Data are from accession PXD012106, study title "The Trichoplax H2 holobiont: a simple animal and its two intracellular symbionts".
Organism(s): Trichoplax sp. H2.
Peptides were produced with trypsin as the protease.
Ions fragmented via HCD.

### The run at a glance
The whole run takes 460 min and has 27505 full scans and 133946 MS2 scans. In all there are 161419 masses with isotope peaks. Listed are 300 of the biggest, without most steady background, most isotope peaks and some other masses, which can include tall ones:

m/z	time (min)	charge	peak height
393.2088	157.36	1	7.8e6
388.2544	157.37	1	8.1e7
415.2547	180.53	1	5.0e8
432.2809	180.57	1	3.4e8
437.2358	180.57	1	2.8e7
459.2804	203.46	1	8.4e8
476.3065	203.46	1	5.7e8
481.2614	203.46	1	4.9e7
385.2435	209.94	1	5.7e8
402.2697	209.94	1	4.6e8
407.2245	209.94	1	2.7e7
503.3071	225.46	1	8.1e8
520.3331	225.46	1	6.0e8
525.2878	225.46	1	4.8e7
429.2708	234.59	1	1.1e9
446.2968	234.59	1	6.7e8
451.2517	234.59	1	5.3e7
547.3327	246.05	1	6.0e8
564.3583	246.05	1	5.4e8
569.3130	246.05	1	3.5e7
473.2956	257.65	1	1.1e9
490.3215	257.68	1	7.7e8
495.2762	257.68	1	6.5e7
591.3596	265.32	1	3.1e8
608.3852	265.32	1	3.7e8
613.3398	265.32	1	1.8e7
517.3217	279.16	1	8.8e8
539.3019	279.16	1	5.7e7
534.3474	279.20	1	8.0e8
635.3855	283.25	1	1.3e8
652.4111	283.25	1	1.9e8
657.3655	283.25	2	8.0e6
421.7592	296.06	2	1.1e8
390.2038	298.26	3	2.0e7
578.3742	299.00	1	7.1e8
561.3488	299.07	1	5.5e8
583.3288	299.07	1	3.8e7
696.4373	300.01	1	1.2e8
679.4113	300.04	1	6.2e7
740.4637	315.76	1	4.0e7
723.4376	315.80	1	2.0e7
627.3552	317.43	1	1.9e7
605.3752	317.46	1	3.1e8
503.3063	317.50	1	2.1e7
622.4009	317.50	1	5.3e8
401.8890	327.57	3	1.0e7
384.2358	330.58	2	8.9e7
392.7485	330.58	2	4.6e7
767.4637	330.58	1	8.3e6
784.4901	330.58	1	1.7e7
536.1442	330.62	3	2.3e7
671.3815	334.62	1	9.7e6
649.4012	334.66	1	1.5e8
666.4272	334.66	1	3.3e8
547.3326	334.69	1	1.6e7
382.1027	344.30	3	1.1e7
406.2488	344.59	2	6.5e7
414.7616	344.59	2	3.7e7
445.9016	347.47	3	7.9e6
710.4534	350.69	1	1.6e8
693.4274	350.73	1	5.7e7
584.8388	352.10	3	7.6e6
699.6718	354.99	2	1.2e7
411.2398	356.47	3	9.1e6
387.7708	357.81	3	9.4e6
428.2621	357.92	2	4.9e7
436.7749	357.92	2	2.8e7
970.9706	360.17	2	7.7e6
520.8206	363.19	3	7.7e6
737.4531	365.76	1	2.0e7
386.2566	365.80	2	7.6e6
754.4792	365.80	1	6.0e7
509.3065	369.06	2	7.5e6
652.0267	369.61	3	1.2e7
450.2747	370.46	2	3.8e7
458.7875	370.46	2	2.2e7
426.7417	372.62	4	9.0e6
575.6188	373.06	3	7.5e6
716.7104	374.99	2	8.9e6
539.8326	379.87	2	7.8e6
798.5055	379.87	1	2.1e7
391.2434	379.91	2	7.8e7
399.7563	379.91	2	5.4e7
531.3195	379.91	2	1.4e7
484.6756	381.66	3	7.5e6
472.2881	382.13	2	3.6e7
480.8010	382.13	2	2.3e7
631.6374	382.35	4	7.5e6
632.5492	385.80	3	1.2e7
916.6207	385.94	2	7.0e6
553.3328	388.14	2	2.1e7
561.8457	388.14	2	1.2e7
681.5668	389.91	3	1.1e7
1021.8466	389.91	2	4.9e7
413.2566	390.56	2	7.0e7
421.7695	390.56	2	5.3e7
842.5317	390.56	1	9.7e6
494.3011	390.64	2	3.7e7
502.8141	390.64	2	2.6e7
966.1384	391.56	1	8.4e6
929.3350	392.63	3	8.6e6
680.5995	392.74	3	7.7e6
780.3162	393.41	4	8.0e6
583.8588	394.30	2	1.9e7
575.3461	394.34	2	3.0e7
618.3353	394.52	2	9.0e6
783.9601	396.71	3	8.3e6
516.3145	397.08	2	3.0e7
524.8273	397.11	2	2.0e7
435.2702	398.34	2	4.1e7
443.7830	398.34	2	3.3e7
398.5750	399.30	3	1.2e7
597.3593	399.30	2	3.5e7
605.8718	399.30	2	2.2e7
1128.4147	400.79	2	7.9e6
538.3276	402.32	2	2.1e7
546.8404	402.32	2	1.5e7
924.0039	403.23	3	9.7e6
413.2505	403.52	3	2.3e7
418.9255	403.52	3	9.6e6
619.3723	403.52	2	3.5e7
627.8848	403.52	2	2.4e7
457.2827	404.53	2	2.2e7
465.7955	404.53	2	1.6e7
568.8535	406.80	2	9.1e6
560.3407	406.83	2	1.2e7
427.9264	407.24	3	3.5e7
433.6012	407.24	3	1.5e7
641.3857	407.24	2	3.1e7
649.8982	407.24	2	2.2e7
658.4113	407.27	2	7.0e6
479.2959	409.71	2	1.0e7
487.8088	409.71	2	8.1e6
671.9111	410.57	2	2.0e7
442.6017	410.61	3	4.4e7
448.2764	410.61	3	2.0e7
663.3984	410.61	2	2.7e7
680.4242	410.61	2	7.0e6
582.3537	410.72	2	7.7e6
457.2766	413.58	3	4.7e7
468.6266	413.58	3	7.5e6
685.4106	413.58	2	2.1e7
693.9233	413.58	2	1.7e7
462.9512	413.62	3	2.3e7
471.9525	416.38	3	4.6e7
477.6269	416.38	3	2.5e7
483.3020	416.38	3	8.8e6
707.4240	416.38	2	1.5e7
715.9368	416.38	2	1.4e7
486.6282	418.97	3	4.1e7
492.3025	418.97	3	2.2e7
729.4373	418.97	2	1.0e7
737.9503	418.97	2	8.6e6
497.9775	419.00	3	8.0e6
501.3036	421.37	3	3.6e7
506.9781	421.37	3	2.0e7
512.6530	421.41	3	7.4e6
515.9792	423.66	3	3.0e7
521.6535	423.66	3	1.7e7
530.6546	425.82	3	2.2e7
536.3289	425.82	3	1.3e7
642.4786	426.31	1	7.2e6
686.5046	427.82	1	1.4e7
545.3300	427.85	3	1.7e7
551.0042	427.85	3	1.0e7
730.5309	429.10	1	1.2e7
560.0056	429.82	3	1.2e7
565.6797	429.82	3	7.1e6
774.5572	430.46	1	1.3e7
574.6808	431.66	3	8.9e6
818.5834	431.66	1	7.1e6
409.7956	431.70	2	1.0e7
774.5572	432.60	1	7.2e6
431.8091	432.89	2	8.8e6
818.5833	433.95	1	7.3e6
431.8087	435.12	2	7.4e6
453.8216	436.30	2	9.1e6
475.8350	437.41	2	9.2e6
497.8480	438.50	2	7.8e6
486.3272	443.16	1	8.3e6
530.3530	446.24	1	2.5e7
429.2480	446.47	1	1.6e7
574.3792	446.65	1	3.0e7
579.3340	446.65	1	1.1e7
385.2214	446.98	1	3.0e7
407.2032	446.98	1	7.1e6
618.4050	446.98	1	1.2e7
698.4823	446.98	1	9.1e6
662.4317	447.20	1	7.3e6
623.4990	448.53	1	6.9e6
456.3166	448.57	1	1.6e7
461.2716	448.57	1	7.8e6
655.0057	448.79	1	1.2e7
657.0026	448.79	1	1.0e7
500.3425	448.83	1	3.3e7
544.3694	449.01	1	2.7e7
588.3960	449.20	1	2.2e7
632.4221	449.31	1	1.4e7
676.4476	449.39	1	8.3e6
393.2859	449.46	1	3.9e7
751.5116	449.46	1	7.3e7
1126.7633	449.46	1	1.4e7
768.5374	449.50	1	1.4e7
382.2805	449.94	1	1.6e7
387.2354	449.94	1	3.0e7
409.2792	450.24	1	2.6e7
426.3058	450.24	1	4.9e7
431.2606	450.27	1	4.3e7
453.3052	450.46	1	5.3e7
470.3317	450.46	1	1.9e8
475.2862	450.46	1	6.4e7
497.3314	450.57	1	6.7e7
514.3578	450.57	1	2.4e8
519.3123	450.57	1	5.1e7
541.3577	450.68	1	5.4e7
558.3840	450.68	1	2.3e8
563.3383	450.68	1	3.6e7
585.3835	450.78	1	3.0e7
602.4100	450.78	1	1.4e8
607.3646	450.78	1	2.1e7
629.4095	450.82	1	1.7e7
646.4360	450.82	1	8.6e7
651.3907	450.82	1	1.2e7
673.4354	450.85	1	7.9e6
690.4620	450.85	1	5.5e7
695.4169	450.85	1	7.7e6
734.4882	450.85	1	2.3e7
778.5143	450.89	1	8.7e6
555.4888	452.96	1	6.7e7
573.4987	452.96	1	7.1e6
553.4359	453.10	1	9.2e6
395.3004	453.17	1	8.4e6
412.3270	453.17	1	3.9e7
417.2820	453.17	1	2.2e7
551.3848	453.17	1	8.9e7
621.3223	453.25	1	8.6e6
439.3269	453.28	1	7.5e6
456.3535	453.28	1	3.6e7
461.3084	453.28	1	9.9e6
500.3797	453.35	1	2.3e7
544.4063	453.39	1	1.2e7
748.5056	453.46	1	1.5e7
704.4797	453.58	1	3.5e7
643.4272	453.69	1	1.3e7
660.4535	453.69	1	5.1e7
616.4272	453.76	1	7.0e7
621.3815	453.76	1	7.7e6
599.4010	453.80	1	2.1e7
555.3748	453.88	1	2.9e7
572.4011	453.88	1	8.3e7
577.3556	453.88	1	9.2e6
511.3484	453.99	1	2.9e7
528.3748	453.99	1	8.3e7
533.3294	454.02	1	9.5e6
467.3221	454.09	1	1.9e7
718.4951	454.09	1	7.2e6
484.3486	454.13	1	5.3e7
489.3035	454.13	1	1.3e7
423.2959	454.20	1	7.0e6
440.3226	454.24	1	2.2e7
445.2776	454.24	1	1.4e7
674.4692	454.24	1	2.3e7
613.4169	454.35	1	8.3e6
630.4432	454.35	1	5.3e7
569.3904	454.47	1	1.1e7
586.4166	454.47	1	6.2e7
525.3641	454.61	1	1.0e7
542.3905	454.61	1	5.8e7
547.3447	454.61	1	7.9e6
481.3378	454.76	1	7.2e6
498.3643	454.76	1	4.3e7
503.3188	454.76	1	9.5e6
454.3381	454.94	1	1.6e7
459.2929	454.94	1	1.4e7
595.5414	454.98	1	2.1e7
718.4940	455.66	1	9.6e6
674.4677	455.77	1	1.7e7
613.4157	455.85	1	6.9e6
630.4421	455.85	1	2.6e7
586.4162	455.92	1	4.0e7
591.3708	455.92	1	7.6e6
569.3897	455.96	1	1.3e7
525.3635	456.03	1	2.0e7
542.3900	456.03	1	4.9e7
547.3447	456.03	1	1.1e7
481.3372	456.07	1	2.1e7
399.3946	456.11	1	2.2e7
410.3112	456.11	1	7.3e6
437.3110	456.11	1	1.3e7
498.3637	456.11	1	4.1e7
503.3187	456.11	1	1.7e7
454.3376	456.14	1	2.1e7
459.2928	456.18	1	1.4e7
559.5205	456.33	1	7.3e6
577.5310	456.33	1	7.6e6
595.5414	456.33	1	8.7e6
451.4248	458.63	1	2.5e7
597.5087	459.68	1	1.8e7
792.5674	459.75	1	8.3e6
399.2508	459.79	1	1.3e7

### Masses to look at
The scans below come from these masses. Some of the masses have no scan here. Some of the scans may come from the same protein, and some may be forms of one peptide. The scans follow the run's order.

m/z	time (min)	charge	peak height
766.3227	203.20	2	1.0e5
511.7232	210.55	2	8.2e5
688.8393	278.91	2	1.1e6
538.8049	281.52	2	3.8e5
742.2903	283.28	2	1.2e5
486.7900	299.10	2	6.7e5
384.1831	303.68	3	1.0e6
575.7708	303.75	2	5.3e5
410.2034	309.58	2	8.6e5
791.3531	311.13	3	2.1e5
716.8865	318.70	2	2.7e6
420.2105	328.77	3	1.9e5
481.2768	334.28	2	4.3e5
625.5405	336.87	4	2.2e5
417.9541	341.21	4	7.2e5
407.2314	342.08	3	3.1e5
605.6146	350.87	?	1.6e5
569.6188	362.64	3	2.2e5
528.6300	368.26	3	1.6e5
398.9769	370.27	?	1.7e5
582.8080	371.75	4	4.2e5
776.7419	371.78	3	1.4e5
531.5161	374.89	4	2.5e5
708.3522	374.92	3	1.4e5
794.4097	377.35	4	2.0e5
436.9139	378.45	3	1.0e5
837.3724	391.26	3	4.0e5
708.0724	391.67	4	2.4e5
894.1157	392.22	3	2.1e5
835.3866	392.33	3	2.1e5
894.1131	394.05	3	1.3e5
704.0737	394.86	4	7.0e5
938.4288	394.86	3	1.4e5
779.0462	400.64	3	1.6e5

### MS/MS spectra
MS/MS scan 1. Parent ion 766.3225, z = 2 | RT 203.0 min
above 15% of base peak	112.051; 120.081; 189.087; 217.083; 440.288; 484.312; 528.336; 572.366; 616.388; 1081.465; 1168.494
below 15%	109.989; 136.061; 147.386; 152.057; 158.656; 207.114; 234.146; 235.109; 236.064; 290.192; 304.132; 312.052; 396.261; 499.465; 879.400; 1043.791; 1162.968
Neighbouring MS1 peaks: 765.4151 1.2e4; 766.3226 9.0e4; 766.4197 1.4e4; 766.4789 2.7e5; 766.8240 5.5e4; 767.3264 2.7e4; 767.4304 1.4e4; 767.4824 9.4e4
Fragment matches: 234.146 -> y2, 879.400 -> y8, 1081.465 -> y10, 1168.494 -> y11, 217.083 -> b2, 189.087 -> a2, 120.081 -> immonium F
What it could be:
- SEFSSDDDTQSVSK | probable, 90%
From: LEM-like domain-containing protein (TRIADDRAFT_52400, B3RIA0, Trichoplax adhaerens)

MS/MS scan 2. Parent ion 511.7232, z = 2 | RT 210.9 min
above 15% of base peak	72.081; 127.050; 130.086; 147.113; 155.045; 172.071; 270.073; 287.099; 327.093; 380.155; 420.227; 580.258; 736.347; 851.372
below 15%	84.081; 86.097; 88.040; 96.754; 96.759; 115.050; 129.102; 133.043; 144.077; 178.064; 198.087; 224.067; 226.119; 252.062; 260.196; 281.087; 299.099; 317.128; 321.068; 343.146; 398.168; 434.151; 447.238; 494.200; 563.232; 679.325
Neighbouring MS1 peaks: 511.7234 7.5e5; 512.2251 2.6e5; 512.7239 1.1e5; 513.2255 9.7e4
Fragment matches: 147.113 -> y1, 260.196 -> y2, 420.227 -> y3, 580.258 -> y4, 679.325 -> y5, 736.347 -> y6, 851.372 -> y7, 172.071 -> b2, 287.099 -> b3, 129.102 -> y1-H2O, 130.086 -> y1-NH3, 563.232 -> y4-NH3, 155.045 -> b2-NH3, 270.073 -> b3-NH3, 327.093 -> b4-NH3, 144.077 -> a2, 317.128 -> internal GVC[Carbamidomethyl], 321.068 -> internal C[Carbamidomethyl]C[Carbamidomethyl], 434.151 -> internal C[Carbamidomethyl]C[Carbamidomethyl]I, 72.081 -> immonium V, 84.081 -> immonium K-NH3, 86.097 -> immonium L/I, 88.040 -> immonium D, 133.043 -> immonium C(cam)
What it could be:
- GNDGVC[Carbamidomethyl]C[Carbamidomethyl]IK | confident, 99%
From: Profilin (TRIADDRAFT_35180, B3RIX1, Trichoplax adhaerens)

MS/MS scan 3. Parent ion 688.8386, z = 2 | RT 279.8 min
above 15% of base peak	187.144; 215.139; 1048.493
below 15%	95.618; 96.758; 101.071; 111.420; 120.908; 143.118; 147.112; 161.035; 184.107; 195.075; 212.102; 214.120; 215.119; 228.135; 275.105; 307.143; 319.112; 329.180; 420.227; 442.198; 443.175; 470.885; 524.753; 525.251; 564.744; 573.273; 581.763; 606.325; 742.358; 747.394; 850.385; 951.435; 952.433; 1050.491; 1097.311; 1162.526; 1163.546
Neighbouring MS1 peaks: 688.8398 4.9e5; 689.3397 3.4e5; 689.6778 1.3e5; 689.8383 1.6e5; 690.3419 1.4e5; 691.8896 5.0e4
Fragment matches: 147.112 -> y1, 307.143 -> y2, 420.227 -> y3, 606.325 -> y5, 850.385 -> y7, 951.435 -> y8, 1048.493 -> y9, 524.753 -> y9(2+), 1162.526 -> y10, 581.763 -> y10(2+), 215.139 -> b2, 329.180 -> b3, 187.144 -> a2, 184.107 -> internal NP-CO, 212.102 -> internal NP, 228.135 -> internal IN, 443.175 -> internal PTDE, 525.251 -> y9(2+) M+1, 952.433 -> y8 M+1
What it could be:
- TINPTDESVIC[Carbamidomethyl]K | confident, 99%
From: 10-formyltetrahydrofolate dehydrogenase (TRIADDRAFT_37496, B3RUH8, Trichoplax adhaerens)

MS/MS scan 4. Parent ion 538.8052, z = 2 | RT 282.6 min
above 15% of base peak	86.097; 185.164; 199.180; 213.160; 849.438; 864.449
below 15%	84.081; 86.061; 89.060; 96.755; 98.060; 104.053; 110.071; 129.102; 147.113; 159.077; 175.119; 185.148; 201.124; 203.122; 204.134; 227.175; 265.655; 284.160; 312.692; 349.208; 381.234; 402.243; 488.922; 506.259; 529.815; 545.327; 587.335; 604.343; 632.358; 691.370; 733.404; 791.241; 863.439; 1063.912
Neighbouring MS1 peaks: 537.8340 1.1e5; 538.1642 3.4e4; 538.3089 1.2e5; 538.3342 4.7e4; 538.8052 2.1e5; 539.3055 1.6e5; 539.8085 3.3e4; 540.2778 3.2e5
Fragment matches: 147.113 -> y1, 349.208 -> y3, 545.327 -> y5, 632.358 -> y6, 733.404 -> y7, 864.449 -> y8, 213.160 -> b2, 129.102 -> y1-H2O, 185.164 -> a2, 201.124 -> internal VT, 284.160 -> internal SPV, 84.081 -> immonium K-NH3, 86.097 -> immonium L/I, 104.053 -> immonium M
What it could be:
- IVMTSPVTTK | confident, 99%
From: Lipocalin/cytosolic fatty-acid binding domain-containing protein (TRIADDRAFT_64164, B3S4H0, Trichoplax adhaerens)

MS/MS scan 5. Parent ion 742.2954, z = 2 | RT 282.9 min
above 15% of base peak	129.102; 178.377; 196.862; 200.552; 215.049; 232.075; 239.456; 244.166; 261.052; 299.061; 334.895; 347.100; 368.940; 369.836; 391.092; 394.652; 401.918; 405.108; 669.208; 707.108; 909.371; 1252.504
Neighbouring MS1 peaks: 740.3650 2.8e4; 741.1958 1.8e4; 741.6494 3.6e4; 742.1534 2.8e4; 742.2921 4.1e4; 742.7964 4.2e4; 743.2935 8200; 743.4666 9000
Fragment matches: 244.166 -> y2, 909.371 -> y7, 1252.504 -> y10, 232.075 -> b2, 347.100 -> b3, 129.102 -> y1-H2O, 391.092 -> internal C[Carbamidomethyl]DD, 405.108 -> internal DEC[Carbamidomethyl]
What it could be:
- AC[Carbamidomethyl]DDIDEC[Carbamidomethyl]FNPK | probable, 90%
From: Mucin-like protein (TRIADDRAFT_51368, B3RIU2, Trichoplax adhaerens)

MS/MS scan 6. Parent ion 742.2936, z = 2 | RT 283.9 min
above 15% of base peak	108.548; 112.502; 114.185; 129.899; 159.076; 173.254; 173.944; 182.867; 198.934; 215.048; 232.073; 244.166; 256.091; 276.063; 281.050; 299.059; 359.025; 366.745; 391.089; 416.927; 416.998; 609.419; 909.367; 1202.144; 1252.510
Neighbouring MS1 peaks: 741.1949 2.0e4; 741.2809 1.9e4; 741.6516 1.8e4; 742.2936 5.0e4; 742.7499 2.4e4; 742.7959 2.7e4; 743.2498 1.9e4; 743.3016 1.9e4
The same precursor as scan 5. Recurring here: scan 5's b2, y2, y7 and y10.
Fragment matches: 244.166 -> y2, 909.367 -> y7, 1252.510 -> y10, 232.073 -> b2, 391.089 -> internal C[Carbamidomethyl]DD
What it could be:
- AC[Carbamidomethyl]DDIDEC[Carbamidomethyl]FNPK | probable, 90%
From: Mucin-like protein (TRIADDRAFT_51368, B3RIU2, Trichoplax adhaerens)

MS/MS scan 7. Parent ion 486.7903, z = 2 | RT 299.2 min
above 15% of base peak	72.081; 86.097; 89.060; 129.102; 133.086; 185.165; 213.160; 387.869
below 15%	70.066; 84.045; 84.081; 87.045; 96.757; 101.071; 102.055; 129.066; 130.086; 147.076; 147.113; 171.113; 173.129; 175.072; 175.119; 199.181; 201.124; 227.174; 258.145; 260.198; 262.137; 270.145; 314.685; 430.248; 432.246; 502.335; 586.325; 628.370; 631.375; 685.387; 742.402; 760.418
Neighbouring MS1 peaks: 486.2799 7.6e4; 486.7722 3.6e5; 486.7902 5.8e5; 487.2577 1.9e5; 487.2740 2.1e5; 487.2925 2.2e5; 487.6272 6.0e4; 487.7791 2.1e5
Fragment matches: 147.113 -> y1, 502.335 -> y4, 631.375 -> y5, 760.418 -> y6, 430.248 -> y7(2+), 213.160 -> b2, 129.102 -> y1-H2O, 130.086 -> y1-NH3, 258.145 -> y2-NH3, 742.402 -> y6-H2O, 185.165 -> a2, 72.081 -> immonium V, 84.045 -> immonium E-H2O, 84.081 -> immonium K-NH3, 86.097 -> immonium L/I, 101.071 -> immonium Q, 102.055 -> immonium E
What it could be:
- LVEEVKQK | confident, 99%
From: 10-formyltetrahydrofolate dehydrogenase (TRIADDRAFT_37496, B3RUH8, Trichoplax adhaerens)

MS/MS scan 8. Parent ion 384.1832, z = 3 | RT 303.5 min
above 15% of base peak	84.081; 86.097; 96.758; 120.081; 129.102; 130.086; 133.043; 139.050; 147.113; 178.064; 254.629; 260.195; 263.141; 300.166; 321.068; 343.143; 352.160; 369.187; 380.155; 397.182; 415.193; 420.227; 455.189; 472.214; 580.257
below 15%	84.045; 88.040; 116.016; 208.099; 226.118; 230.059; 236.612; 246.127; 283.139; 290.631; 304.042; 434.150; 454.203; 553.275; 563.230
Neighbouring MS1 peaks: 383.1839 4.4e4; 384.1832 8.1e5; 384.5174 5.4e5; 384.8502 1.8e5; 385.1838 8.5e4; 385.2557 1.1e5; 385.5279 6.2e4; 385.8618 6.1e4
Against scan 2, the neutral mass is about 128.10 Da heavier. Shared peaks include that scan's y1, y2, y3 and y4. Moved by the same mass: that scan's b2 to 300.166 (b3 here), b3 to 415.193 (b4 here).
Fragment matches: 147.113 -> y1, 260.195 -> y2, 420.227 -> y3, 580.257 -> y4, 290.631 -> y4(2+), 300.166 -> b3, 415.193 -> b4, 208.099 -> b4(2+), 472.214 -> b5, 236.612 -> b5(2+), 129.102 -> y1-H2O, 130.086 -> y1-NH3, 563.230 -> y4-NH3, 283.139 -> b3-NH3, 397.182 -> b4-H2O, 454.203 -> b5-H2O, 455.189 -> b5-NH3, 553.275 -> b6-H2O, 321.068 -> internal C[Carbamidomethyl]C[Carbamidomethyl], 434.150 -> internal C[Carbamidomethyl]C[Carbamidomethyl]I, 84.081 -> immonium K-NH3, 86.097 -> immonium L/I, 88.040 -> immonium D, 133.043 -> immonium C(cam)
What it could be:
- KGNDGVC[Carbamidomethyl]C[Carbamidomethyl]IK | confident, 99%
From: Profilin (TRIADDRAFT_35180, B3RIX1, Trichoplax adhaerens)

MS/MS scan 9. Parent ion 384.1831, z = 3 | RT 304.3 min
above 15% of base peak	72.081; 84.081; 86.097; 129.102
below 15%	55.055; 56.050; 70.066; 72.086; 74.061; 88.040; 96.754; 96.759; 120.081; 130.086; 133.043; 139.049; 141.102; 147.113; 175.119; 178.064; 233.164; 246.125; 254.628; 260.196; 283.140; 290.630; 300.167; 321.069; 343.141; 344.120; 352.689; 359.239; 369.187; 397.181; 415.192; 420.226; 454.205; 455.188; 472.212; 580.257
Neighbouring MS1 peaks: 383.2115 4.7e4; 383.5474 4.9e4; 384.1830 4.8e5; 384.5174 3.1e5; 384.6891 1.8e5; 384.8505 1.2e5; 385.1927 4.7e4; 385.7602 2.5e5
The same precursor as scan 8. Shared peaks include that scan's b3, b4, b5, y1, y2, y3, y4 and y4(2+).
Fragment matches: 147.113 -> y1, 74.061 -> y1(2+), 260.196 -> y2, 420.226 -> y3, 580.257 -> y4, 290.630 -> y4(2+), 300.167 -> b3, 415.192 -> b4, 472.212 -> b5, 129.102 -> y1-H2O, 130.086 -> y1-NH3, 283.140 -> b3-NH3, 397.181 -> b4-H2O, 454.205 -> b5-H2O, 455.188 -> b5-NH3, 321.069 -> internal C[Carbamidomethyl]C[Carbamidomethyl], 344.120 -> internal GNDG, 72.081 -> immonium V, 84.081 -> immonium K-NH3, 86.097 -> immonium L/I, 88.040 -> immonium D, 133.043 -> immonium C(cam)
What it could be:
- KGNDGVC[Carbamidomethyl]C[Carbamidomethyl]IK | confident, 99%
From: Profilin (TRIADDRAFT_35180, B3RIX1, Trichoplax adhaerens)

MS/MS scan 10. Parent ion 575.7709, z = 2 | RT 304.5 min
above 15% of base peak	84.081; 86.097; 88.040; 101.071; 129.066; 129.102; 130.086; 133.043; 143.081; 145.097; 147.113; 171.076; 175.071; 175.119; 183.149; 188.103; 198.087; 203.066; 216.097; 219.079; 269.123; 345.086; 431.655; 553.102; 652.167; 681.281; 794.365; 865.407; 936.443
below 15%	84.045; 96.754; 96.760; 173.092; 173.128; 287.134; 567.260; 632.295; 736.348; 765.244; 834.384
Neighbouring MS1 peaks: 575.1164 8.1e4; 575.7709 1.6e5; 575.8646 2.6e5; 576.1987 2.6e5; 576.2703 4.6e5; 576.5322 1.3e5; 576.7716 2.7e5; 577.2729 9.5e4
Fragment matches: 147.113 -> y1, 736.348 -> y6, 129.102 -> y1-H2O, 130.086 -> y1-NH3, 567.260 -> p-NH3(2+), 84.081 -> immonium K-NH3, 86.097 -> immonium L/I, 88.040 -> immonium D, 133.043 -> immonium C(cam)
What it could be:
- KGNDGVC[Carbamidomethyl]C[Carbamidomethyl]IK | possible, 60%
From: Profilin (TRIADDRAFT_35180, B3RIX1, Trichoplax adhaerens), if the peptide is right

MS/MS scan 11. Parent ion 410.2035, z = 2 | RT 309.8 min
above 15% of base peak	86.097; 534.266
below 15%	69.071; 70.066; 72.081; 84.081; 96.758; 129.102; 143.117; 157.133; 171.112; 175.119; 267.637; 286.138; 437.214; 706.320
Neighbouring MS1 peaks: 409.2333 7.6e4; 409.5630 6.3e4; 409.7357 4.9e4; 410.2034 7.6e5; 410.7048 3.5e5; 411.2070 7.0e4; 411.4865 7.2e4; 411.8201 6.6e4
Fragment matches: 175.119 -> y1, 437.214 -> y3, 534.266 -> y4, 267.637 -> y4(2+), 706.320 -> y6, 171.112 -> b2, 286.138 -> b3, 143.117 -> a2, 70.066 -> immonium P, 86.097 -> immonium L/I
What it could be:
- IGDPFDR | confident, 99%
From: 10-formyltetrahydrofolate dehydrogenase (TRIADDRAFT_37496, B3RUH8, Trichoplax adhaerens)

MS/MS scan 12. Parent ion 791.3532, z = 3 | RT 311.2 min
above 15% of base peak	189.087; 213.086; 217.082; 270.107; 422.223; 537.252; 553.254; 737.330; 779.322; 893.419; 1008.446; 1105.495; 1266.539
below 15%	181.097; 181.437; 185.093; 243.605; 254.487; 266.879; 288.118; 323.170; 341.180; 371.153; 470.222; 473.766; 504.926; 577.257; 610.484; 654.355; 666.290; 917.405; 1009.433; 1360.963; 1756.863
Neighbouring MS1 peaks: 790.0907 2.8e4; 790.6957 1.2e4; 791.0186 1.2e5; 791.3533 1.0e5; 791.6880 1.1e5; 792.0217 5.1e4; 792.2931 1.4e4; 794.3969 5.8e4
Fragment matches: 422.223 -> y4, 537.252 -> y5, 666.290 -> y6, 737.330 -> y7, 893.419 -> y9, 1008.446 -> y10, 1105.495 -> y11, 553.254 -> y11(2+), 217.082 -> b2, 288.118 -> b3, 917.405 -> b9, 1266.539 -> b12, 270.107 -> b3-H2O, 371.153 -> b4-H2O, 470.222 -> b5-H2O, 189.087 -> a2, 185.093 -> internal DP-CO, 213.086 -> internal DP
What it could be:
- SEATVKDGEFSDPDGVAEDSTSK picked at isotope +1 | probable, 90%
From: LEM-like domain-containing protein (TRIADDRAFT_52400, B3RIA0, Trichoplax adhaerens)

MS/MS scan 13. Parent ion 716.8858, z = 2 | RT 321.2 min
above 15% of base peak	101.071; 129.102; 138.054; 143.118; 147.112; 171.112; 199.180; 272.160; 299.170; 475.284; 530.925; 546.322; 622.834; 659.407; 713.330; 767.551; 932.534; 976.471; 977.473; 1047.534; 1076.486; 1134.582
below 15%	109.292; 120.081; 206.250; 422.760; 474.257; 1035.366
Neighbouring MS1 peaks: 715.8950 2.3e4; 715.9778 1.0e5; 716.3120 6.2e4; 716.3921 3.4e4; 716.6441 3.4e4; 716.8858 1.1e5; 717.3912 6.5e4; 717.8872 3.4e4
Fragment matches: 147.112 -> y1, 475.284 -> y5, 546.322 -> y6, 659.407 -> y7, 932.534 -> y10, 1134.582 -> y12, 171.112 -> b2, 299.170 -> b3, 129.102 -> y1-H2O, 143.118 -> a2, 101.071 -> immonium Q
What it could be:
- GIQSDSSVLAASGIK | confident, 99%
From: Profilin (TRIADDRAFT_35180, B3RIX1, Trichoplax adhaerens)

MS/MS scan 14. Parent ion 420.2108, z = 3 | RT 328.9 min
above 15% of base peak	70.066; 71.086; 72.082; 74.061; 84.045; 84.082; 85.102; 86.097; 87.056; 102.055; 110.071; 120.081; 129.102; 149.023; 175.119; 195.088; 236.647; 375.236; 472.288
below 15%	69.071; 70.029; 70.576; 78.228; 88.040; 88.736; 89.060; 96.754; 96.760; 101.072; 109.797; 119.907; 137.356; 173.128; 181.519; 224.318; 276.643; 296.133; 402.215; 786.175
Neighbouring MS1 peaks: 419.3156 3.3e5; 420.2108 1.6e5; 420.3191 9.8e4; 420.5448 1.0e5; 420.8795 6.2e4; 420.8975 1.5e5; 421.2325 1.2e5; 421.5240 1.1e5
Fragment matches: 175.119 -> y1, 375.236 -> y3, 472.288 -> y4, 236.647 -> y4(2+), 195.088 -> b2, 296.133 -> b3, 70.066 -> immonium P, 74.061 -> immonium T, 84.045 -> immonium E-H2O, 86.097 -> immonium L/I, 87.056 -> immonium N, 102.055 -> immonium E, 110.071 -> immonium H, 120.081 -> immonium F
What it could be:
- GHTFETNPSIR | confident, 98%
From: Nuclear respiratory factor 1 NLS/DNA-binding dimerisation domain-containing protein (TRIADDRAFT_2796, B3S6Y1, Trichoplax adhaerens)

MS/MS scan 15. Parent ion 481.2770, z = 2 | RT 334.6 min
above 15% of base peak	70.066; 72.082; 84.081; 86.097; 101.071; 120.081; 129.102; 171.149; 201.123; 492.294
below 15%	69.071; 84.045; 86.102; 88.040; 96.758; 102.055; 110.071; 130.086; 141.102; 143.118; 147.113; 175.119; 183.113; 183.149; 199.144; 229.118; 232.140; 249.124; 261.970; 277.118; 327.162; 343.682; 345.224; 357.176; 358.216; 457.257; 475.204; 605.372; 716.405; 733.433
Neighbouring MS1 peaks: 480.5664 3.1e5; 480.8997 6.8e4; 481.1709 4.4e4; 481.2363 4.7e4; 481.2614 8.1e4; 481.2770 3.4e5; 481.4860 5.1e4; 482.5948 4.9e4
Fragment matches: 175.119 -> y1, 232.140 -> y2, 345.224 -> y3, 492.294 -> y4, 605.372 -> y5, 733.433 -> y6, 229.118 -> b2, 357.176 -> b3, 716.405 -> y6-NH3, 201.123 -> a2, 84.045 -> immonium Q-NH3, 86.097 -> immonium L/I, 88.040 -> immonium D, 101.071 -> immonium Q, 120.081 -> immonium F
What it could be:
- IDQIFIGR | confident, 99%
From: Uncharacterized protein (TRIADDRAFT_19184, B3RIY1, Trichoplax adhaerens)

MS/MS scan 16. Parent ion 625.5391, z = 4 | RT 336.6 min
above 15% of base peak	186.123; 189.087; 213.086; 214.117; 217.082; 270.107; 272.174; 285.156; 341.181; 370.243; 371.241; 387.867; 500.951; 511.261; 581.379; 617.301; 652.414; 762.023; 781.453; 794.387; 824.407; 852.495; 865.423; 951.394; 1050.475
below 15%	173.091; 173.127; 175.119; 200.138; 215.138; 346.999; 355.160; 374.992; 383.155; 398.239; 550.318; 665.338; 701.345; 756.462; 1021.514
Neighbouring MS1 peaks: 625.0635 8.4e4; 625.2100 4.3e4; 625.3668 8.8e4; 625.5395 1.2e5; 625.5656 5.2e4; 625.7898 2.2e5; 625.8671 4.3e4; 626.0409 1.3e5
Fragment matches: 550.318 -> y5, 794.387 -> y7, 865.423 -> y8, 1021.514 -> y10, 511.261 -> y10(2+), 617.301 -> y12(2+), 217.082 -> b2, 270.107 -> b3-H2O, 189.087 -> a2, 173.091 -> internal AT, 213.086 -> internal DP
What it could be:
- SEATVKDGEFSDPDGVAEDSTSKK | probable, 90%
From: LEM-like domain-containing protein (TRIADDRAFT_52400, B3RIA0, Trichoplax adhaerens)

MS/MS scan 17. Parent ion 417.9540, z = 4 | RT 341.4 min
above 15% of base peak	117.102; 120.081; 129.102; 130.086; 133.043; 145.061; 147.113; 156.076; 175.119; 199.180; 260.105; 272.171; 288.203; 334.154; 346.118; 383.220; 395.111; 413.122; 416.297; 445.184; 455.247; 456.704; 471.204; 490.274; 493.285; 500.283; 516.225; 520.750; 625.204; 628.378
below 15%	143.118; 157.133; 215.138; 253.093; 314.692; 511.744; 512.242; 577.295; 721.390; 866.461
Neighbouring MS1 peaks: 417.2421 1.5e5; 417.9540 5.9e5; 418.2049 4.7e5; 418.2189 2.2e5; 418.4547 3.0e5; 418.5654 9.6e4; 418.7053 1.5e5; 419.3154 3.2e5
Fragment matches: 147.113 -> y1, 416.297 -> y3, 628.378 -> y5, 314.692 -> y5(2+), 383.220 -> y6(2+), 520.750 -> y8(2+), 577.295 -> y9(2+), 260.105 -> b2, 445.184 -> b4, 516.225 -> b5, 129.102 -> y1-H2O, 130.086 -> y1-NH3, 511.744 -> y8-H2O(2+), 512.242 -> y8-NH3(2+), 253.093 -> internal DH, 346.118 -> internal C[Carbamidomethyl]GQ, 413.122 -> internal C[Carbamidomethyl]DH, 133.043 -> immonium C(cam)
What it could be:
- VC[Carbamidomethyl]GQAIC[Carbamidomethyl]DHPDIRK | confident, 99%
From: 10-formyltetrahydrofolate dehydrogenase (TRIADDRAFT_37496, B3RUH8, Trichoplax adhaerens)

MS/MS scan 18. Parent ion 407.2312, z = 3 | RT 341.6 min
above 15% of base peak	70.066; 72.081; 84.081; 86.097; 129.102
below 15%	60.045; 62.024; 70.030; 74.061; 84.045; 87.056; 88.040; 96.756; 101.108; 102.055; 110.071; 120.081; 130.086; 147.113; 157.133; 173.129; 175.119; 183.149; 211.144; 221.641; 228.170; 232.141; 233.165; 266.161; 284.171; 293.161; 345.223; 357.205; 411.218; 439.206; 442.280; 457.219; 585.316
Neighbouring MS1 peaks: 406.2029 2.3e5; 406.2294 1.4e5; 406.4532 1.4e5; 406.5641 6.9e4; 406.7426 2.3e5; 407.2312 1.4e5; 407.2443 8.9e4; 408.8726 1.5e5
Fragment matches: 175.119 -> y1, 232.141 -> y2, 345.223 -> y3, 442.280 -> y4, 221.641 -> y4(2+), 228.170 -> b2, 211.144 -> b2-NH3, 101.108 -> a1, 60.045 -> immonium S, 70.066 -> immonium P, 72.081 -> immonium V, 74.061 -> immonium T, 84.081 -> immonium K-NH3, 86.097 -> immonium L/I, 120.081 -> immonium F
What it could be:
- KVGFTGSTPIGR | probable, 90%
From: 10-formyltetrahydrofolate dehydrogenase (TRIADDRAFT_37496, B3RUH8, Trichoplax adhaerens)

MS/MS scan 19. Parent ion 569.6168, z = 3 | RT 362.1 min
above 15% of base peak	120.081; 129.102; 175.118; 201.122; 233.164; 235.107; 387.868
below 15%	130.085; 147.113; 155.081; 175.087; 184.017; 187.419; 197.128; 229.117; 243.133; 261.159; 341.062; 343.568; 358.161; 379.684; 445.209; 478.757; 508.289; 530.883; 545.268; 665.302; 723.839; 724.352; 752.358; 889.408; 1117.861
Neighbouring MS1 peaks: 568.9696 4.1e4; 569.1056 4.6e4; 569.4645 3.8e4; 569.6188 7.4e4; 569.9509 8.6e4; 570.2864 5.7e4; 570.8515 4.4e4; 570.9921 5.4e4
Fragment matches: 175.118 -> y1, 508.289 -> y4, 752.358 -> y6, 889.408 -> y7, 445.209 -> y7(2+), 545.268 -> y9(2+), 723.839 -> y12(2+), 261.159 -> b2, 665.302 -> y11-H2O(2+), 233.164 -> a2, 201.122 -> internal SI, 229.117 -> internal VE, 358.161 -> internal VEE, 120.081 -> immonium F
What it could be:
- IFVEESIHDEYVAR | probable, 90%
From: 10-formyltetrahydrofolate dehydrogenase (TRIADDRAFT_37496, B3RUH8, Trichoplax adhaerens)

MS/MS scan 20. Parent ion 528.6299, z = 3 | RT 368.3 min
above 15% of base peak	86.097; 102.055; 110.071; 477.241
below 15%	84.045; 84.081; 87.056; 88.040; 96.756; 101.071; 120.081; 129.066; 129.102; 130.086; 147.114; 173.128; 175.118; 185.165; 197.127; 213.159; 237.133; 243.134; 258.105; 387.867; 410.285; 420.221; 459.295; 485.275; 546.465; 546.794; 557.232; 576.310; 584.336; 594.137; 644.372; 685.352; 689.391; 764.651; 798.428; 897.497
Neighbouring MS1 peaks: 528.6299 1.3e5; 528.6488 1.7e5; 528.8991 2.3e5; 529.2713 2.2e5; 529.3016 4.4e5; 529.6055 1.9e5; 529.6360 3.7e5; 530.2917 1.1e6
Fragment matches: 147.114 -> y1, 459.295 -> y4, 644.372 -> y6, 485.275 -> b4, 129.102 -> y1-H2O, 130.086 -> y1-NH3, 84.045 -> immonium E-H2O, 84.081 -> immonium K-NH3, 86.097 -> immonium L/I, 88.040 -> immonium D, 101.071 -> immonium Q, 102.055 -> immonium E
What it could be:
- KDQLVQEVGQALQK | probable, 90%
From: Retinol dehydrogenase (TRIADDRAFT_5213, B3RJ91, Trichoplax adhaerens)
Further peaks fit a co-eluting peptide: KGEIQEIVLVGGSTR (3+), giving 175.118 -> y1, 420.221 -> y4, 477.241 -> y5, 576.310 -> y6, 685.352 -> b6

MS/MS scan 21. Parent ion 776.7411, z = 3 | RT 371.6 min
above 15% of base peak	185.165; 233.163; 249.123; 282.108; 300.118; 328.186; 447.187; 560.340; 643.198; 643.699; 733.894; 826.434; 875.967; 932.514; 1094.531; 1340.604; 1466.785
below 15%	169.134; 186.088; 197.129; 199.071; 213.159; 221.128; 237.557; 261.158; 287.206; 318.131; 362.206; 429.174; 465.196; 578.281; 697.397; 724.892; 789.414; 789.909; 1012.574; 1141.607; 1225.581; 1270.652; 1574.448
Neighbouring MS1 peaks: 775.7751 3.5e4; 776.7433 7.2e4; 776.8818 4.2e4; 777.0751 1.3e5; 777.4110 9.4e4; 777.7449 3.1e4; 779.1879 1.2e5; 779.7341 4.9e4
Fragment matches: 560.340 -> y5, 697.397 -> y6, 1012.574 -> y9, 1141.607 -> y10, 1270.652 -> y11, 1466.785 -> y13, 733.894 -> y13(2+), 826.434 -> y15(2+), 875.967 -> y16(2+), 932.514 -> y17(2+), 318.131 -> b3, 465.196 -> b4, 578.281 -> b5, 724.892 -> y13-H2O(2+), 789.414 -> y14-NH3(2+), 199.071 -> b2-H2O, 300.118 -> b3-H2O, 447.187 -> b4-H2O, 169.134 -> internal PV-CO, 185.165 -> internal IV-CO, 186.088 -> internal GQ, 197.129 -> internal PV, 213.159 -> internal IV, 221.128 -> internal TF-CO, 233.163 -> internal FI-CO, 249.123 -> internal TF, 261.158 -> internal FI, 362.206 -> internal TFI, 789.909 -> y14-NH3(2+) M+1
What it could be:
- DTTFIVGQPVEETTLHGEKVK | confident, 99%
From: Lipocalin/cytosolic fatty-acid binding domain-containing protein (TRIADDRAFT_64164, B3S4H0, Trichoplax adhaerens)

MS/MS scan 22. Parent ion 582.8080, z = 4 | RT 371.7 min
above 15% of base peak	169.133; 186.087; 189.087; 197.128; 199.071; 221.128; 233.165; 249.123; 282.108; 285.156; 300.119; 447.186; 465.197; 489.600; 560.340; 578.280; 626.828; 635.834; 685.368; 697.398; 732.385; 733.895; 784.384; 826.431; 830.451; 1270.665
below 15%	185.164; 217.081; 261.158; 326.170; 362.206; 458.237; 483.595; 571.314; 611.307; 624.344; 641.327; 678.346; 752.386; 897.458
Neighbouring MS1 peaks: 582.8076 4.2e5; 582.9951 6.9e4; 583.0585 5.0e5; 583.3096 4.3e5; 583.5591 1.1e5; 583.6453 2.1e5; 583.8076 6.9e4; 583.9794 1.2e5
Same neutral mass as scan 21, at another charge and at about the same time. Shared peaks include that scan's b4, b5, y5, y6, y11, y13(2+) and y15(2+).
Fragment matches: 560.340 -> y5, 697.398 -> y6, 571.314 -> y10(2+), 1270.665 -> y11, 635.834 -> y11(2+), 685.368 -> y12(2+), 733.895 -> y13(2+), 489.600 -> y13(3+), 826.431 -> y15(2+), 217.081 -> b2, 465.197 -> b4, 578.280 -> b5, 626.828 -> y11-H2O(2+), 199.071 -> b2-H2O, 300.119 -> b3-H2O, 447.186 -> b4-H2O, 189.087 -> a2, 169.133 -> internal PV-CO, 186.087 -> internal GQ, 197.128 -> internal PV, 221.128 -> internal TF-CO, 233.165 -> internal FI-CO, 249.123 -> internal TF, 261.158 -> internal FI, 285.156 -> internal VGQ, 326.170 -> internal PVE, 362.206 -> internal TFI
What it could be:
- DTTFIVGQPVEETTLHGEKVK | confident, 99%
From: Lipocalin/cytosolic fatty-acid binding domain-containing protein (TRIADDRAFT_64164, B3S4H0, Trichoplax adhaerens)

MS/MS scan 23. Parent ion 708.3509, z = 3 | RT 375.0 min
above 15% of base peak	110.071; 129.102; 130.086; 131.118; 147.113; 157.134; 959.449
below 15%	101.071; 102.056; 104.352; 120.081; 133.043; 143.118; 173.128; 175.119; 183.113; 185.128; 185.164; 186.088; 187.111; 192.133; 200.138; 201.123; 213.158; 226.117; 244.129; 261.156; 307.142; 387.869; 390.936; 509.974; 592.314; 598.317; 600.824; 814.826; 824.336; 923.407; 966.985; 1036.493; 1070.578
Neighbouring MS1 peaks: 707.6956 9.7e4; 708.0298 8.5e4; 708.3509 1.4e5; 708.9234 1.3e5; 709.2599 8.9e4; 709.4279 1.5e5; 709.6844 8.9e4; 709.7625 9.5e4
Fragment matches: 147.113 -> y1, 307.142 -> y2, 824.336 -> y7, 923.407 -> y8, 1036.493 -> y9, 959.449 -> b8, 600.824 -> b10(2+), 129.102 -> y1-H2O, 130.086 -> y1-NH3, 592.314 -> b10-NH3(2+), 102.056 -> immonium E, 133.043 -> immonium C(cam)
What it could be:
- TTIRWEGDKLVAESTEC[Carbamidomethyl]K | probable, 90%
From: Lipocalin/cytosolic fatty-acid binding domain-containing protein (TRIADDRAFT_64164, B3S4H0, Trichoplax adhaerens)

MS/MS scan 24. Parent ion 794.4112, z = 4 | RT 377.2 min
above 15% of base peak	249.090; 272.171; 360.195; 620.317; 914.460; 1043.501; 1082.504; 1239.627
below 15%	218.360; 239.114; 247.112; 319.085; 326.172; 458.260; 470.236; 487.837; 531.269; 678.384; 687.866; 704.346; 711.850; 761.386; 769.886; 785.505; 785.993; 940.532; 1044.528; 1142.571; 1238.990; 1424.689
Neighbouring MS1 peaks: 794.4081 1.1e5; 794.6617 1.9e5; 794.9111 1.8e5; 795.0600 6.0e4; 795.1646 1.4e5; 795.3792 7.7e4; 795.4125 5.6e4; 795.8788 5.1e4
Fragment matches: 470.236 -> y4, 914.460 -> y8, 1043.501 -> y9, 1142.571 -> y10, 1239.627 -> y11, 620.317 -> y11(2+), 1424.689 -> y13, 360.195 -> b3, 769.886 -> b14(2+), 704.346 -> y13-NH3(2+), 761.386 -> b14-NH3(2+), 247.112 -> internal VM[Oxidation], 249.090 -> internal M[Oxidation]T, 326.172 -> internal PVE
What it could be:
- IVM[Oxidation]TSPVTTKDTTFIVGQPVEETTLHGEK | probable, 90%
From: Lipocalin/cytosolic fatty-acid binding domain-containing protein (TRIADDRAFT_64164, B3S4H0, Trichoplax adhaerens)

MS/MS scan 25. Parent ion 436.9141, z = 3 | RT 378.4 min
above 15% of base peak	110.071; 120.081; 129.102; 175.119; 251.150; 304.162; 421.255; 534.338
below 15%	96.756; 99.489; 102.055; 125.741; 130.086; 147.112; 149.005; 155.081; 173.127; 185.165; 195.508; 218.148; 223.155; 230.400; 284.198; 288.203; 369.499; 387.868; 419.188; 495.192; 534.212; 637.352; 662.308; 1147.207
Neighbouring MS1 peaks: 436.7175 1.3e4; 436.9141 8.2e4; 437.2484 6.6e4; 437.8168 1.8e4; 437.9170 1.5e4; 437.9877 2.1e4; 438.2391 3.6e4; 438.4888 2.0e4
Fragment matches: 175.119 -> y1, 304.162 -> y2, 419.188 -> y3, 534.212 -> y4, 662.308 -> y5, 251.150 -> b2, 421.255 -> b4, 534.338 -> b5, 223.155 -> a2, 284.198 -> internal LVA, 102.055 -> immonium E, 110.071 -> immonium H
What it could be:
- HLVALLKDDER | confident, 99%
From: ENTH domain-containing protein (TRIADDRAFT_33326, B3SCI8, Trichoplax adhaerens)

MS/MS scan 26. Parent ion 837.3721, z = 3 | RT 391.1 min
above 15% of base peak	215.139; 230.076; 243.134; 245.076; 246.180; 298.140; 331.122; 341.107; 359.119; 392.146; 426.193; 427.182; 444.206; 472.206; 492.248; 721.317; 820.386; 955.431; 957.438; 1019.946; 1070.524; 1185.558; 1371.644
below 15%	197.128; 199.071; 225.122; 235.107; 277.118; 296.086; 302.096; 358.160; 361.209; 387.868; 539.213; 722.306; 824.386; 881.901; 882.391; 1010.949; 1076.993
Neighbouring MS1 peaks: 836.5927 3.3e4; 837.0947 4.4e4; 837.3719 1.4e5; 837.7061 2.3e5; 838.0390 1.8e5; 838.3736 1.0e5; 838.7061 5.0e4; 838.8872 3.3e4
Fragment matches: 246.180 -> y2, 361.209 -> y3, 492.248 -> y4, 721.317 -> y6, 820.386 -> y7, 957.438 -> y8, 1070.524 -> y9, 1185.558 -> y10, 1371.644 -> y12, 824.386 -> y14(2+), 881.901 -> y15(2+), 955.431 -> y16(2+), 1019.946 -> y17(2+), 230.076 -> b3, 359.119 -> b4, 472.206 -> b5, 1010.949 -> y17-H2O(2+), 341.107 -> b4-H2O, 331.122 -> a4, 444.206 -> a5, 215.139 -> internal EL-CO, 225.122 -> internal EL-H2O, 243.134 -> internal EL, 245.076 -> internal DE, 277.118 -> internal EF, 302.096 -> internal GDE, 358.160 -> internal DEL, 392.146 -> internal EFD, 539.213 -> internal EFDF
What it could be:
- GGDELEFDFESVDLHVNDMDVK | confident, 99%
From: 10-formyltetrahydrofolate dehydrogenase (TRIADDRAFT_37496, B3RUH8, Trichoplax adhaerens)

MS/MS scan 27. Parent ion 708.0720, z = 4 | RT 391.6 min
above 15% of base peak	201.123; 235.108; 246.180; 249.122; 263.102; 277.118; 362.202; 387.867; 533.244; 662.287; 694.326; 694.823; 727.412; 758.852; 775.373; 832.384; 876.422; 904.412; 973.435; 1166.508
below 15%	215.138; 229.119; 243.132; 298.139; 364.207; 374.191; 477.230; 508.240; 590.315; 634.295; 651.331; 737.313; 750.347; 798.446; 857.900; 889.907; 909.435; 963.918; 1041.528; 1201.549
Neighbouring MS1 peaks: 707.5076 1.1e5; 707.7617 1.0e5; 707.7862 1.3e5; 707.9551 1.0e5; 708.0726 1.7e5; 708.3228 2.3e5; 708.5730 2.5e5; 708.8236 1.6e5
Fragment matches: 246.180 -> y2, 508.240 -> y4, 737.313 -> y6, 973.435 -> y8, 1201.549 -> y10, 694.326 -> y12(2+), 758.852 -> y13(2+), 832.384 -> y14(2+), 533.244 -> b5, 662.287 -> b6, 775.373 -> b7, 904.412 -> b8, 1166.508 -> b10, 909.435 -> y8-CH4SO, 634.295 -> a6, 876.422 -> a8, 201.123 -> internal DL-CO, 215.138 -> internal EL-CO, 229.119 -> internal DL, 235.108 -> internal FD-CO, 243.132 -> internal EL, 249.122 -> internal EF-CO, 263.102 -> internal FD, 277.118 -> internal EF, 694.823 -> y12(2+) M+1
What it could be:
- FRGGDELEFDFESVDLHVNDM[Oxidation]DVK | confident, 99%
From: 10-formyltetrahydrofolate dehydrogenase (TRIADDRAFT_37496, B3RUH8, Trichoplax adhaerens)

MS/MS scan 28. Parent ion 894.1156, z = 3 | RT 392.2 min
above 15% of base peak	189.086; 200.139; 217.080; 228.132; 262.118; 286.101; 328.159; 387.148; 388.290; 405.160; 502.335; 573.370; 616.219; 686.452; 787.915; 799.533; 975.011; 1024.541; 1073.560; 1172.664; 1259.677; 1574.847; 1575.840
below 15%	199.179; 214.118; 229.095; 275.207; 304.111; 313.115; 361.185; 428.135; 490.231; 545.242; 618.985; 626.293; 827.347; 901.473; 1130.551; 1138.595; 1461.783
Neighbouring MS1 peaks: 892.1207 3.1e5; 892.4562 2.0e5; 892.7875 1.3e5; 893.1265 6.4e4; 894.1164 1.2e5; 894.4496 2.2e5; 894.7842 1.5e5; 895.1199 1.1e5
Fragment matches: 275.207 -> y2, 388.290 -> y3, 502.335 -> y4, 573.370 -> y5, 686.452 -> y6, 799.533 -> y7, 1259.677 -> y11, 787.915 -> y14(2+), 901.473 -> y16(2+), 975.011 -> y17(2+), 1024.541 -> y18(2+), 1138.595 -> y20(2+), 189.086 -> b2, 304.111 -> b3, 405.160 -> b4, 286.101 -> b3-H2O, 387.148 -> b4-H2O, 616.219 -> b6-NH3, 200.139 -> internal NI-CO, 214.118 -> internal NV, 217.080 -> internal TD, 228.132 -> internal NI, 262.118 -> internal FN, 328.159 -> internal NNV, 361.185 -> internal NVF, 490.231 -> internal FNID
What it could be:
- STDTNNVFNIDSLSDEELLANLKK | confident, 99%
From: LEM-like domain-containing protein (TRIADDRAFT_52400, B3RIA0, Trichoplax adhaerens)

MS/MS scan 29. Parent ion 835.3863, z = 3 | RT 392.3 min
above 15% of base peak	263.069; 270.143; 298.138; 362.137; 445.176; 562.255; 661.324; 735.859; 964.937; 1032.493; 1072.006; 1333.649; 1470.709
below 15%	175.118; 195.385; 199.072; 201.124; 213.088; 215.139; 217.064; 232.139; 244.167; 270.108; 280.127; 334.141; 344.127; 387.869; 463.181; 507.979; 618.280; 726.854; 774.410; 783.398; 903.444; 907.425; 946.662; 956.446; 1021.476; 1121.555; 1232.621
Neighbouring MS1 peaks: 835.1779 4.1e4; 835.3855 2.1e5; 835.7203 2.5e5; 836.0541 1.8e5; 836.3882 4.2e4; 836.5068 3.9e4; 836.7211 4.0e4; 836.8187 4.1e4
Fragment matches: 175.118 -> y1, 232.139 -> y2, 562.255 -> y5, 661.324 -> y6, 774.410 -> y7, 903.444 -> y8, 1032.493 -> y9, 1232.621 -> y11, 1333.649 -> y12, 1470.709 -> y13, 735.859 -> y13(2+), 907.425 -> y16(2+), 964.937 -> y17(2+), 1021.476 -> y18(2+), 1072.006 -> y19(2+), 1121.555 -> y20(2+), 263.069 -> b2, 362.137 -> b3, 463.181 -> b4, 726.854 -> y13-H2O(2+), 783.398 -> y14-H2O(2+), 199.072 -> b2-CH4SO, 298.138 -> b3-CH4SO, 344.127 -> b3-H2O, 445.176 -> b4-H2O, 334.141 -> a3, 201.124 -> internal VT, 215.139 -> internal TI
What it could be:
- M[Oxidation]DVTIDDDIHTTVEEIVNSEGR | confident, 99%
From: Retinol dehydrogenase (TRIADDRAFT_5213, B3RJ91, Trichoplax adhaerens)

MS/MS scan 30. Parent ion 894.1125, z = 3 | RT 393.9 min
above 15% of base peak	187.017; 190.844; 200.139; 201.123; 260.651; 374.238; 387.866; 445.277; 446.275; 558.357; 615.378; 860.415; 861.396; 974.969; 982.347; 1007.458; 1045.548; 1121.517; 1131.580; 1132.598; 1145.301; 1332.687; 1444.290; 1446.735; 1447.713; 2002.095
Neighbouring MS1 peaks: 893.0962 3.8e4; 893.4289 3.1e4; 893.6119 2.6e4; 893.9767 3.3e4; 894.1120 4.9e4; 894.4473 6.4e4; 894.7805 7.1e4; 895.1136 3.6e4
Fragment matches: 374.238 -> y3, 445.277 -> y4, 558.357 -> y5, 1131.580 -> y10, 1446.735 -> y13, 860.415 -> b8, 1121.517 -> b10
What it could be:
- KSTDTNNVFNIDSLSDEELLANLK | probable, 90%
From: LEM-like domain-containing protein (TRIADDRAFT_52400, B3RIA0, Trichoplax adhaerens)

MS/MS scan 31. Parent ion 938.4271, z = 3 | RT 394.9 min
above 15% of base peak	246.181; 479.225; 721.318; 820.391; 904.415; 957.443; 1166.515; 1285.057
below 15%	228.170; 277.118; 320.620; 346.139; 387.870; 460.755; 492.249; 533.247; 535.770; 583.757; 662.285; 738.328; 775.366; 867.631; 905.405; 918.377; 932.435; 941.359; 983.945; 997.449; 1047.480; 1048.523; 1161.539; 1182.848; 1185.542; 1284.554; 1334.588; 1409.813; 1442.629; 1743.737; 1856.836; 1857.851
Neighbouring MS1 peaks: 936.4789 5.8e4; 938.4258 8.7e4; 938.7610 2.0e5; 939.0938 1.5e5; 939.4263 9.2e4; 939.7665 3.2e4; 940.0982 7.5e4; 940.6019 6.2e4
Compared with scan 27, this peptide measures about 16.00 Da lighter. Shared peaks include that scan's b5, b6, b7, b8, b10 and y2. Shifted by that mass: that scan's y4 to 492.249, y6 to 721.318, y8 to 957.443, y10 to 1185.542.
Fragment matches: 246.181 -> y2, 492.249 -> y4, 721.318 -> y6, 820.391 -> y7, 957.443 -> y8, 479.225 -> y8(2+), 535.770 -> y9(2+), 1185.542 -> y10, 533.247 -> b5, 662.285 -> b6, 775.366 -> b7, 904.415 -> b8, 1166.515 -> b10, 583.757 -> b10(2+), 1442.629 -> b12, 1743.737 -> b15, 1856.836 -> b16, 997.449 -> b17(2+), 1284.554 -> b22(2+), 228.170 -> y2-H2O, 932.435 -> p-H2O(3+), 277.118 -> internal EF, 1857.851 -> b16 M+1
What it could be:
- FRGGDELEFDFESVDLHVNDMDVK | confident, 99%
From: 10-formyltetrahydrofolate dehydrogenase (TRIADDRAFT_37496, B3RUH8, Trichoplax adhaerens)

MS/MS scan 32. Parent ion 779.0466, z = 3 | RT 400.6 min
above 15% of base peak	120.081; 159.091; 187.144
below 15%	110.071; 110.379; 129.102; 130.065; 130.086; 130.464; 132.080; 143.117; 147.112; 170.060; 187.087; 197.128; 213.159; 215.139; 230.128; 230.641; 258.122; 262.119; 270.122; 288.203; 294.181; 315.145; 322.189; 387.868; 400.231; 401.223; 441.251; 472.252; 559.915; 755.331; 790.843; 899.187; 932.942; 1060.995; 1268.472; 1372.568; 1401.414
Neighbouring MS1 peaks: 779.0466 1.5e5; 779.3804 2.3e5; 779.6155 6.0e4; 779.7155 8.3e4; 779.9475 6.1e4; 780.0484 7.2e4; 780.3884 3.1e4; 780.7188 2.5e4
Fragment matches: 147.112 -> y1, 294.181 -> y2, 441.251 -> y3, 1372.568 -> y11, 755.331 -> y12(2+), 790.843 -> y13(2+), 1060.995 -> y18(2+), 215.139 -> b2, 401.223 -> b3, 472.252 -> b4, 129.102 -> y1-H2O, 130.086 -> y1-NH3, 197.128 -> b2-H2O, 187.144 -> a2, 230.128 -> internal WA-CO, 258.122 -> internal WA, 315.145 -> internal WAG, 322.189 -> internal LAH, 110.071 -> immonium H, 120.081 -> immonium F, 159.091 -> immonium W
What it could be:
- TIWAGILAHDNIEDETDFFK | probable, 90%
From: 10-formyltetrahydrofolate dehydrogenase (TRIADDRAFT_37496, B3RUH8, Trichoplax adhaerens)

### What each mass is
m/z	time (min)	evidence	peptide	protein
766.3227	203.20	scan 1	SEFSSDDDTQSVSK	LEM-like domain-containing protein (B3RIA0)
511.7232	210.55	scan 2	GNDGVC[Carbamidomethyl]C[Carbamidomethyl]IK	Profilin (B3RIX1)
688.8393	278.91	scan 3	TINPTDESVIC[Carbamidomethyl]K	10-formyltetrahydrofolate dehydrogenase (B3RUH8)
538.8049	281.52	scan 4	IVMTSPVTTK	Lipocalin/cytosolic fatty-acid binding domain-containing protein (B3S4H0)
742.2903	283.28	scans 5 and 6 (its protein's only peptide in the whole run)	AC[Carbamidomethyl]DDIDEC[Carbamidomethyl]FNPK	Mucin-like protein (B3RIU2) (rests on one peptide)
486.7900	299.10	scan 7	LVEEVKQK	10-formyltetrahydrofolate dehydrogenase (B3RUH8)
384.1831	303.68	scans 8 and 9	KGNDGVC[Carbamidomethyl]C[Carbamidomethyl]IK	Profilin (B3RIX1)
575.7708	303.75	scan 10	KGNDGVC[Carbamidomethyl]C[Carbamidomethyl]IK (uncertain)	Profilin (B3RIX1), if the peptide is right
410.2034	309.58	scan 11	IGDPFDR	10-formyltetrahydrofolate dehydrogenase (B3RUH8)
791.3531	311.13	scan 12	SEATVKDGEFSDPDGVAEDSTSK picked at isotope +1	LEM-like domain-containing protein (B3RIA0)
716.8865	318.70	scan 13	GIQSDSSVLAASGIK	Profilin (B3RIX1)
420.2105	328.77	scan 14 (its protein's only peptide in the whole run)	GHTFETNPSIR	Nuclear respiratory factor 1 NLS/DNA-binding dimerisation domain-containing protein (B3S6Y1) (rests on one peptide)
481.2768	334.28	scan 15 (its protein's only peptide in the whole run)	IDQIFIGR	Uncharacterized protein (B3RIY1) (rests on one peptide)
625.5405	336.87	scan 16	SEATVKDGEFSDPDGVAEDSTSKK	LEM-like domain-containing protein (B3RIA0)
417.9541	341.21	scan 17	VC[Carbamidomethyl]GQAIC[Carbamidomethyl]DHPDIRK	10-formyltetrahydrofolate dehydrogenase (B3RUH8)
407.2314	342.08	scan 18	KVGFTGSTPIGR	10-formyltetrahydrofolate dehydrogenase (B3RUH8)
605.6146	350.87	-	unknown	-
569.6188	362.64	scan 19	IFVEESIHDEYVAR	10-formyltetrahydrofolate dehydrogenase (B3RUH8)
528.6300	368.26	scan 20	KDQLVQEVGQALQK	Retinol dehydrogenase (B3RJ91)
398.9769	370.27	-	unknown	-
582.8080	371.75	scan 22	DTTFIVGQPVEETTLHGEKVK	Lipocalin/cytosolic fatty-acid binding domain-containing protein (B3S4H0)
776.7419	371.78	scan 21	DTTFIVGQPVEETTLHGEKVK	Lipocalin/cytosolic fatty-acid binding domain-containing protein (B3S4H0)
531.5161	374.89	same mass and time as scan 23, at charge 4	TTIRWEGDKLVAESTEC[Carbamidomethyl]K	Lipocalin/cytosolic fatty-acid binding domain-containing protein (B3S4H0)
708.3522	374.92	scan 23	TTIRWEGDKLVAESTEC[Carbamidomethyl]K	Lipocalin/cytosolic fatty-acid binding domain-containing protein (B3S4H0)
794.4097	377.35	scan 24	IVM[Oxidation]TSPVTTKDTTFIVGQPVEETTLHGEK	Lipocalin/cytosolic fatty-acid binding domain-containing protein (B3S4H0)
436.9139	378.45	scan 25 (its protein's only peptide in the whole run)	HLVALLKDDER	ENTH domain-containing protein (B3SCI8) (rests on one peptide)
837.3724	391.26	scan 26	GGDELEFDFESVDLHVNDMDVK	10-formyltetrahydrofolate dehydrogenase (B3RUH8)
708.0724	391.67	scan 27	FRGGDELEFDFESVDLHVNDM[Oxidation]DVK	10-formyltetrahydrofolate dehydrogenase (B3RUH8)
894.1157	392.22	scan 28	STDTNNVFNIDSLSDEELLANLKK	LEM-like domain-containing protein (B3RIA0)
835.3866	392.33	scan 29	M[Oxidation]DVTIDDDIHTTVEEIVNSEGR	Retinol dehydrogenase (B3RJ91)
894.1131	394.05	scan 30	KSTDTNNVFNIDSLSDEELLANLK	LEM-like domain-containing protein (B3RIA0)
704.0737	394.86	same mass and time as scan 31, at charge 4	FRGGDELEFDFESVDLHVNDMDVK	10-formyltetrahydrofolate dehydrogenase (B3RUH8)
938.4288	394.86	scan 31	FRGGDELEFDFESVDLHVNDMDVK	10-formyltetrahydrofolate dehydrogenase (B3RUH8)
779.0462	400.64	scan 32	TIWAGILAHDNIEDETDFFK	10-formyltetrahydrofolate dehydrogenase (B3RUH8)

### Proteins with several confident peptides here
- Scans 1, 12, 16, 28 and 30: 5 peptides of LEM-like domain-containing protein (TRIADDRAFT_52400, B3RIA0, Trichoplax adhaerens). These scans cover residues 62-75, 87-111 and 138-161 of its 258 residues.
- Scans 2, 8, 9 and 13: 3 peptides of Profilin (TRIADDRAFT_35180, B3RIX1, Trichoplax adhaerens). These scans cover residues 49-63 and 84-93 of its 128 residues. Scan 10 may belong here too.
- Scans 3, 7, 11, 17, 18, 19, 26, 27, 31 and 32: 9 peptides of 10-formyltetrahydrofolate dehydrogenase (TRIADDRAFT_37496, B3RUH8, Trichoplax adhaerens). These scans cover residues 351-370, 381-388, 415-438, 460-471, 650-674, 731-744 and 754-760 of its 921 residues.
- Scans 4, 21, 22, 23 and 24: 4 peptides of Lipocalin/cytosolic fatty-acid binding domain-containing protein (TRIADDRAFT_64164, B3S4H0, Trichoplax adhaerens). These scans cover residues 44-92 of its 120 residues.
- Scans 20 and 29: 2 peptides of Retinol dehydrogenase (TRIADDRAFT_5213, B3RJ91, Trichoplax adhaerens). These scans cover residues 38-51 and 58-79 of its 271 residues.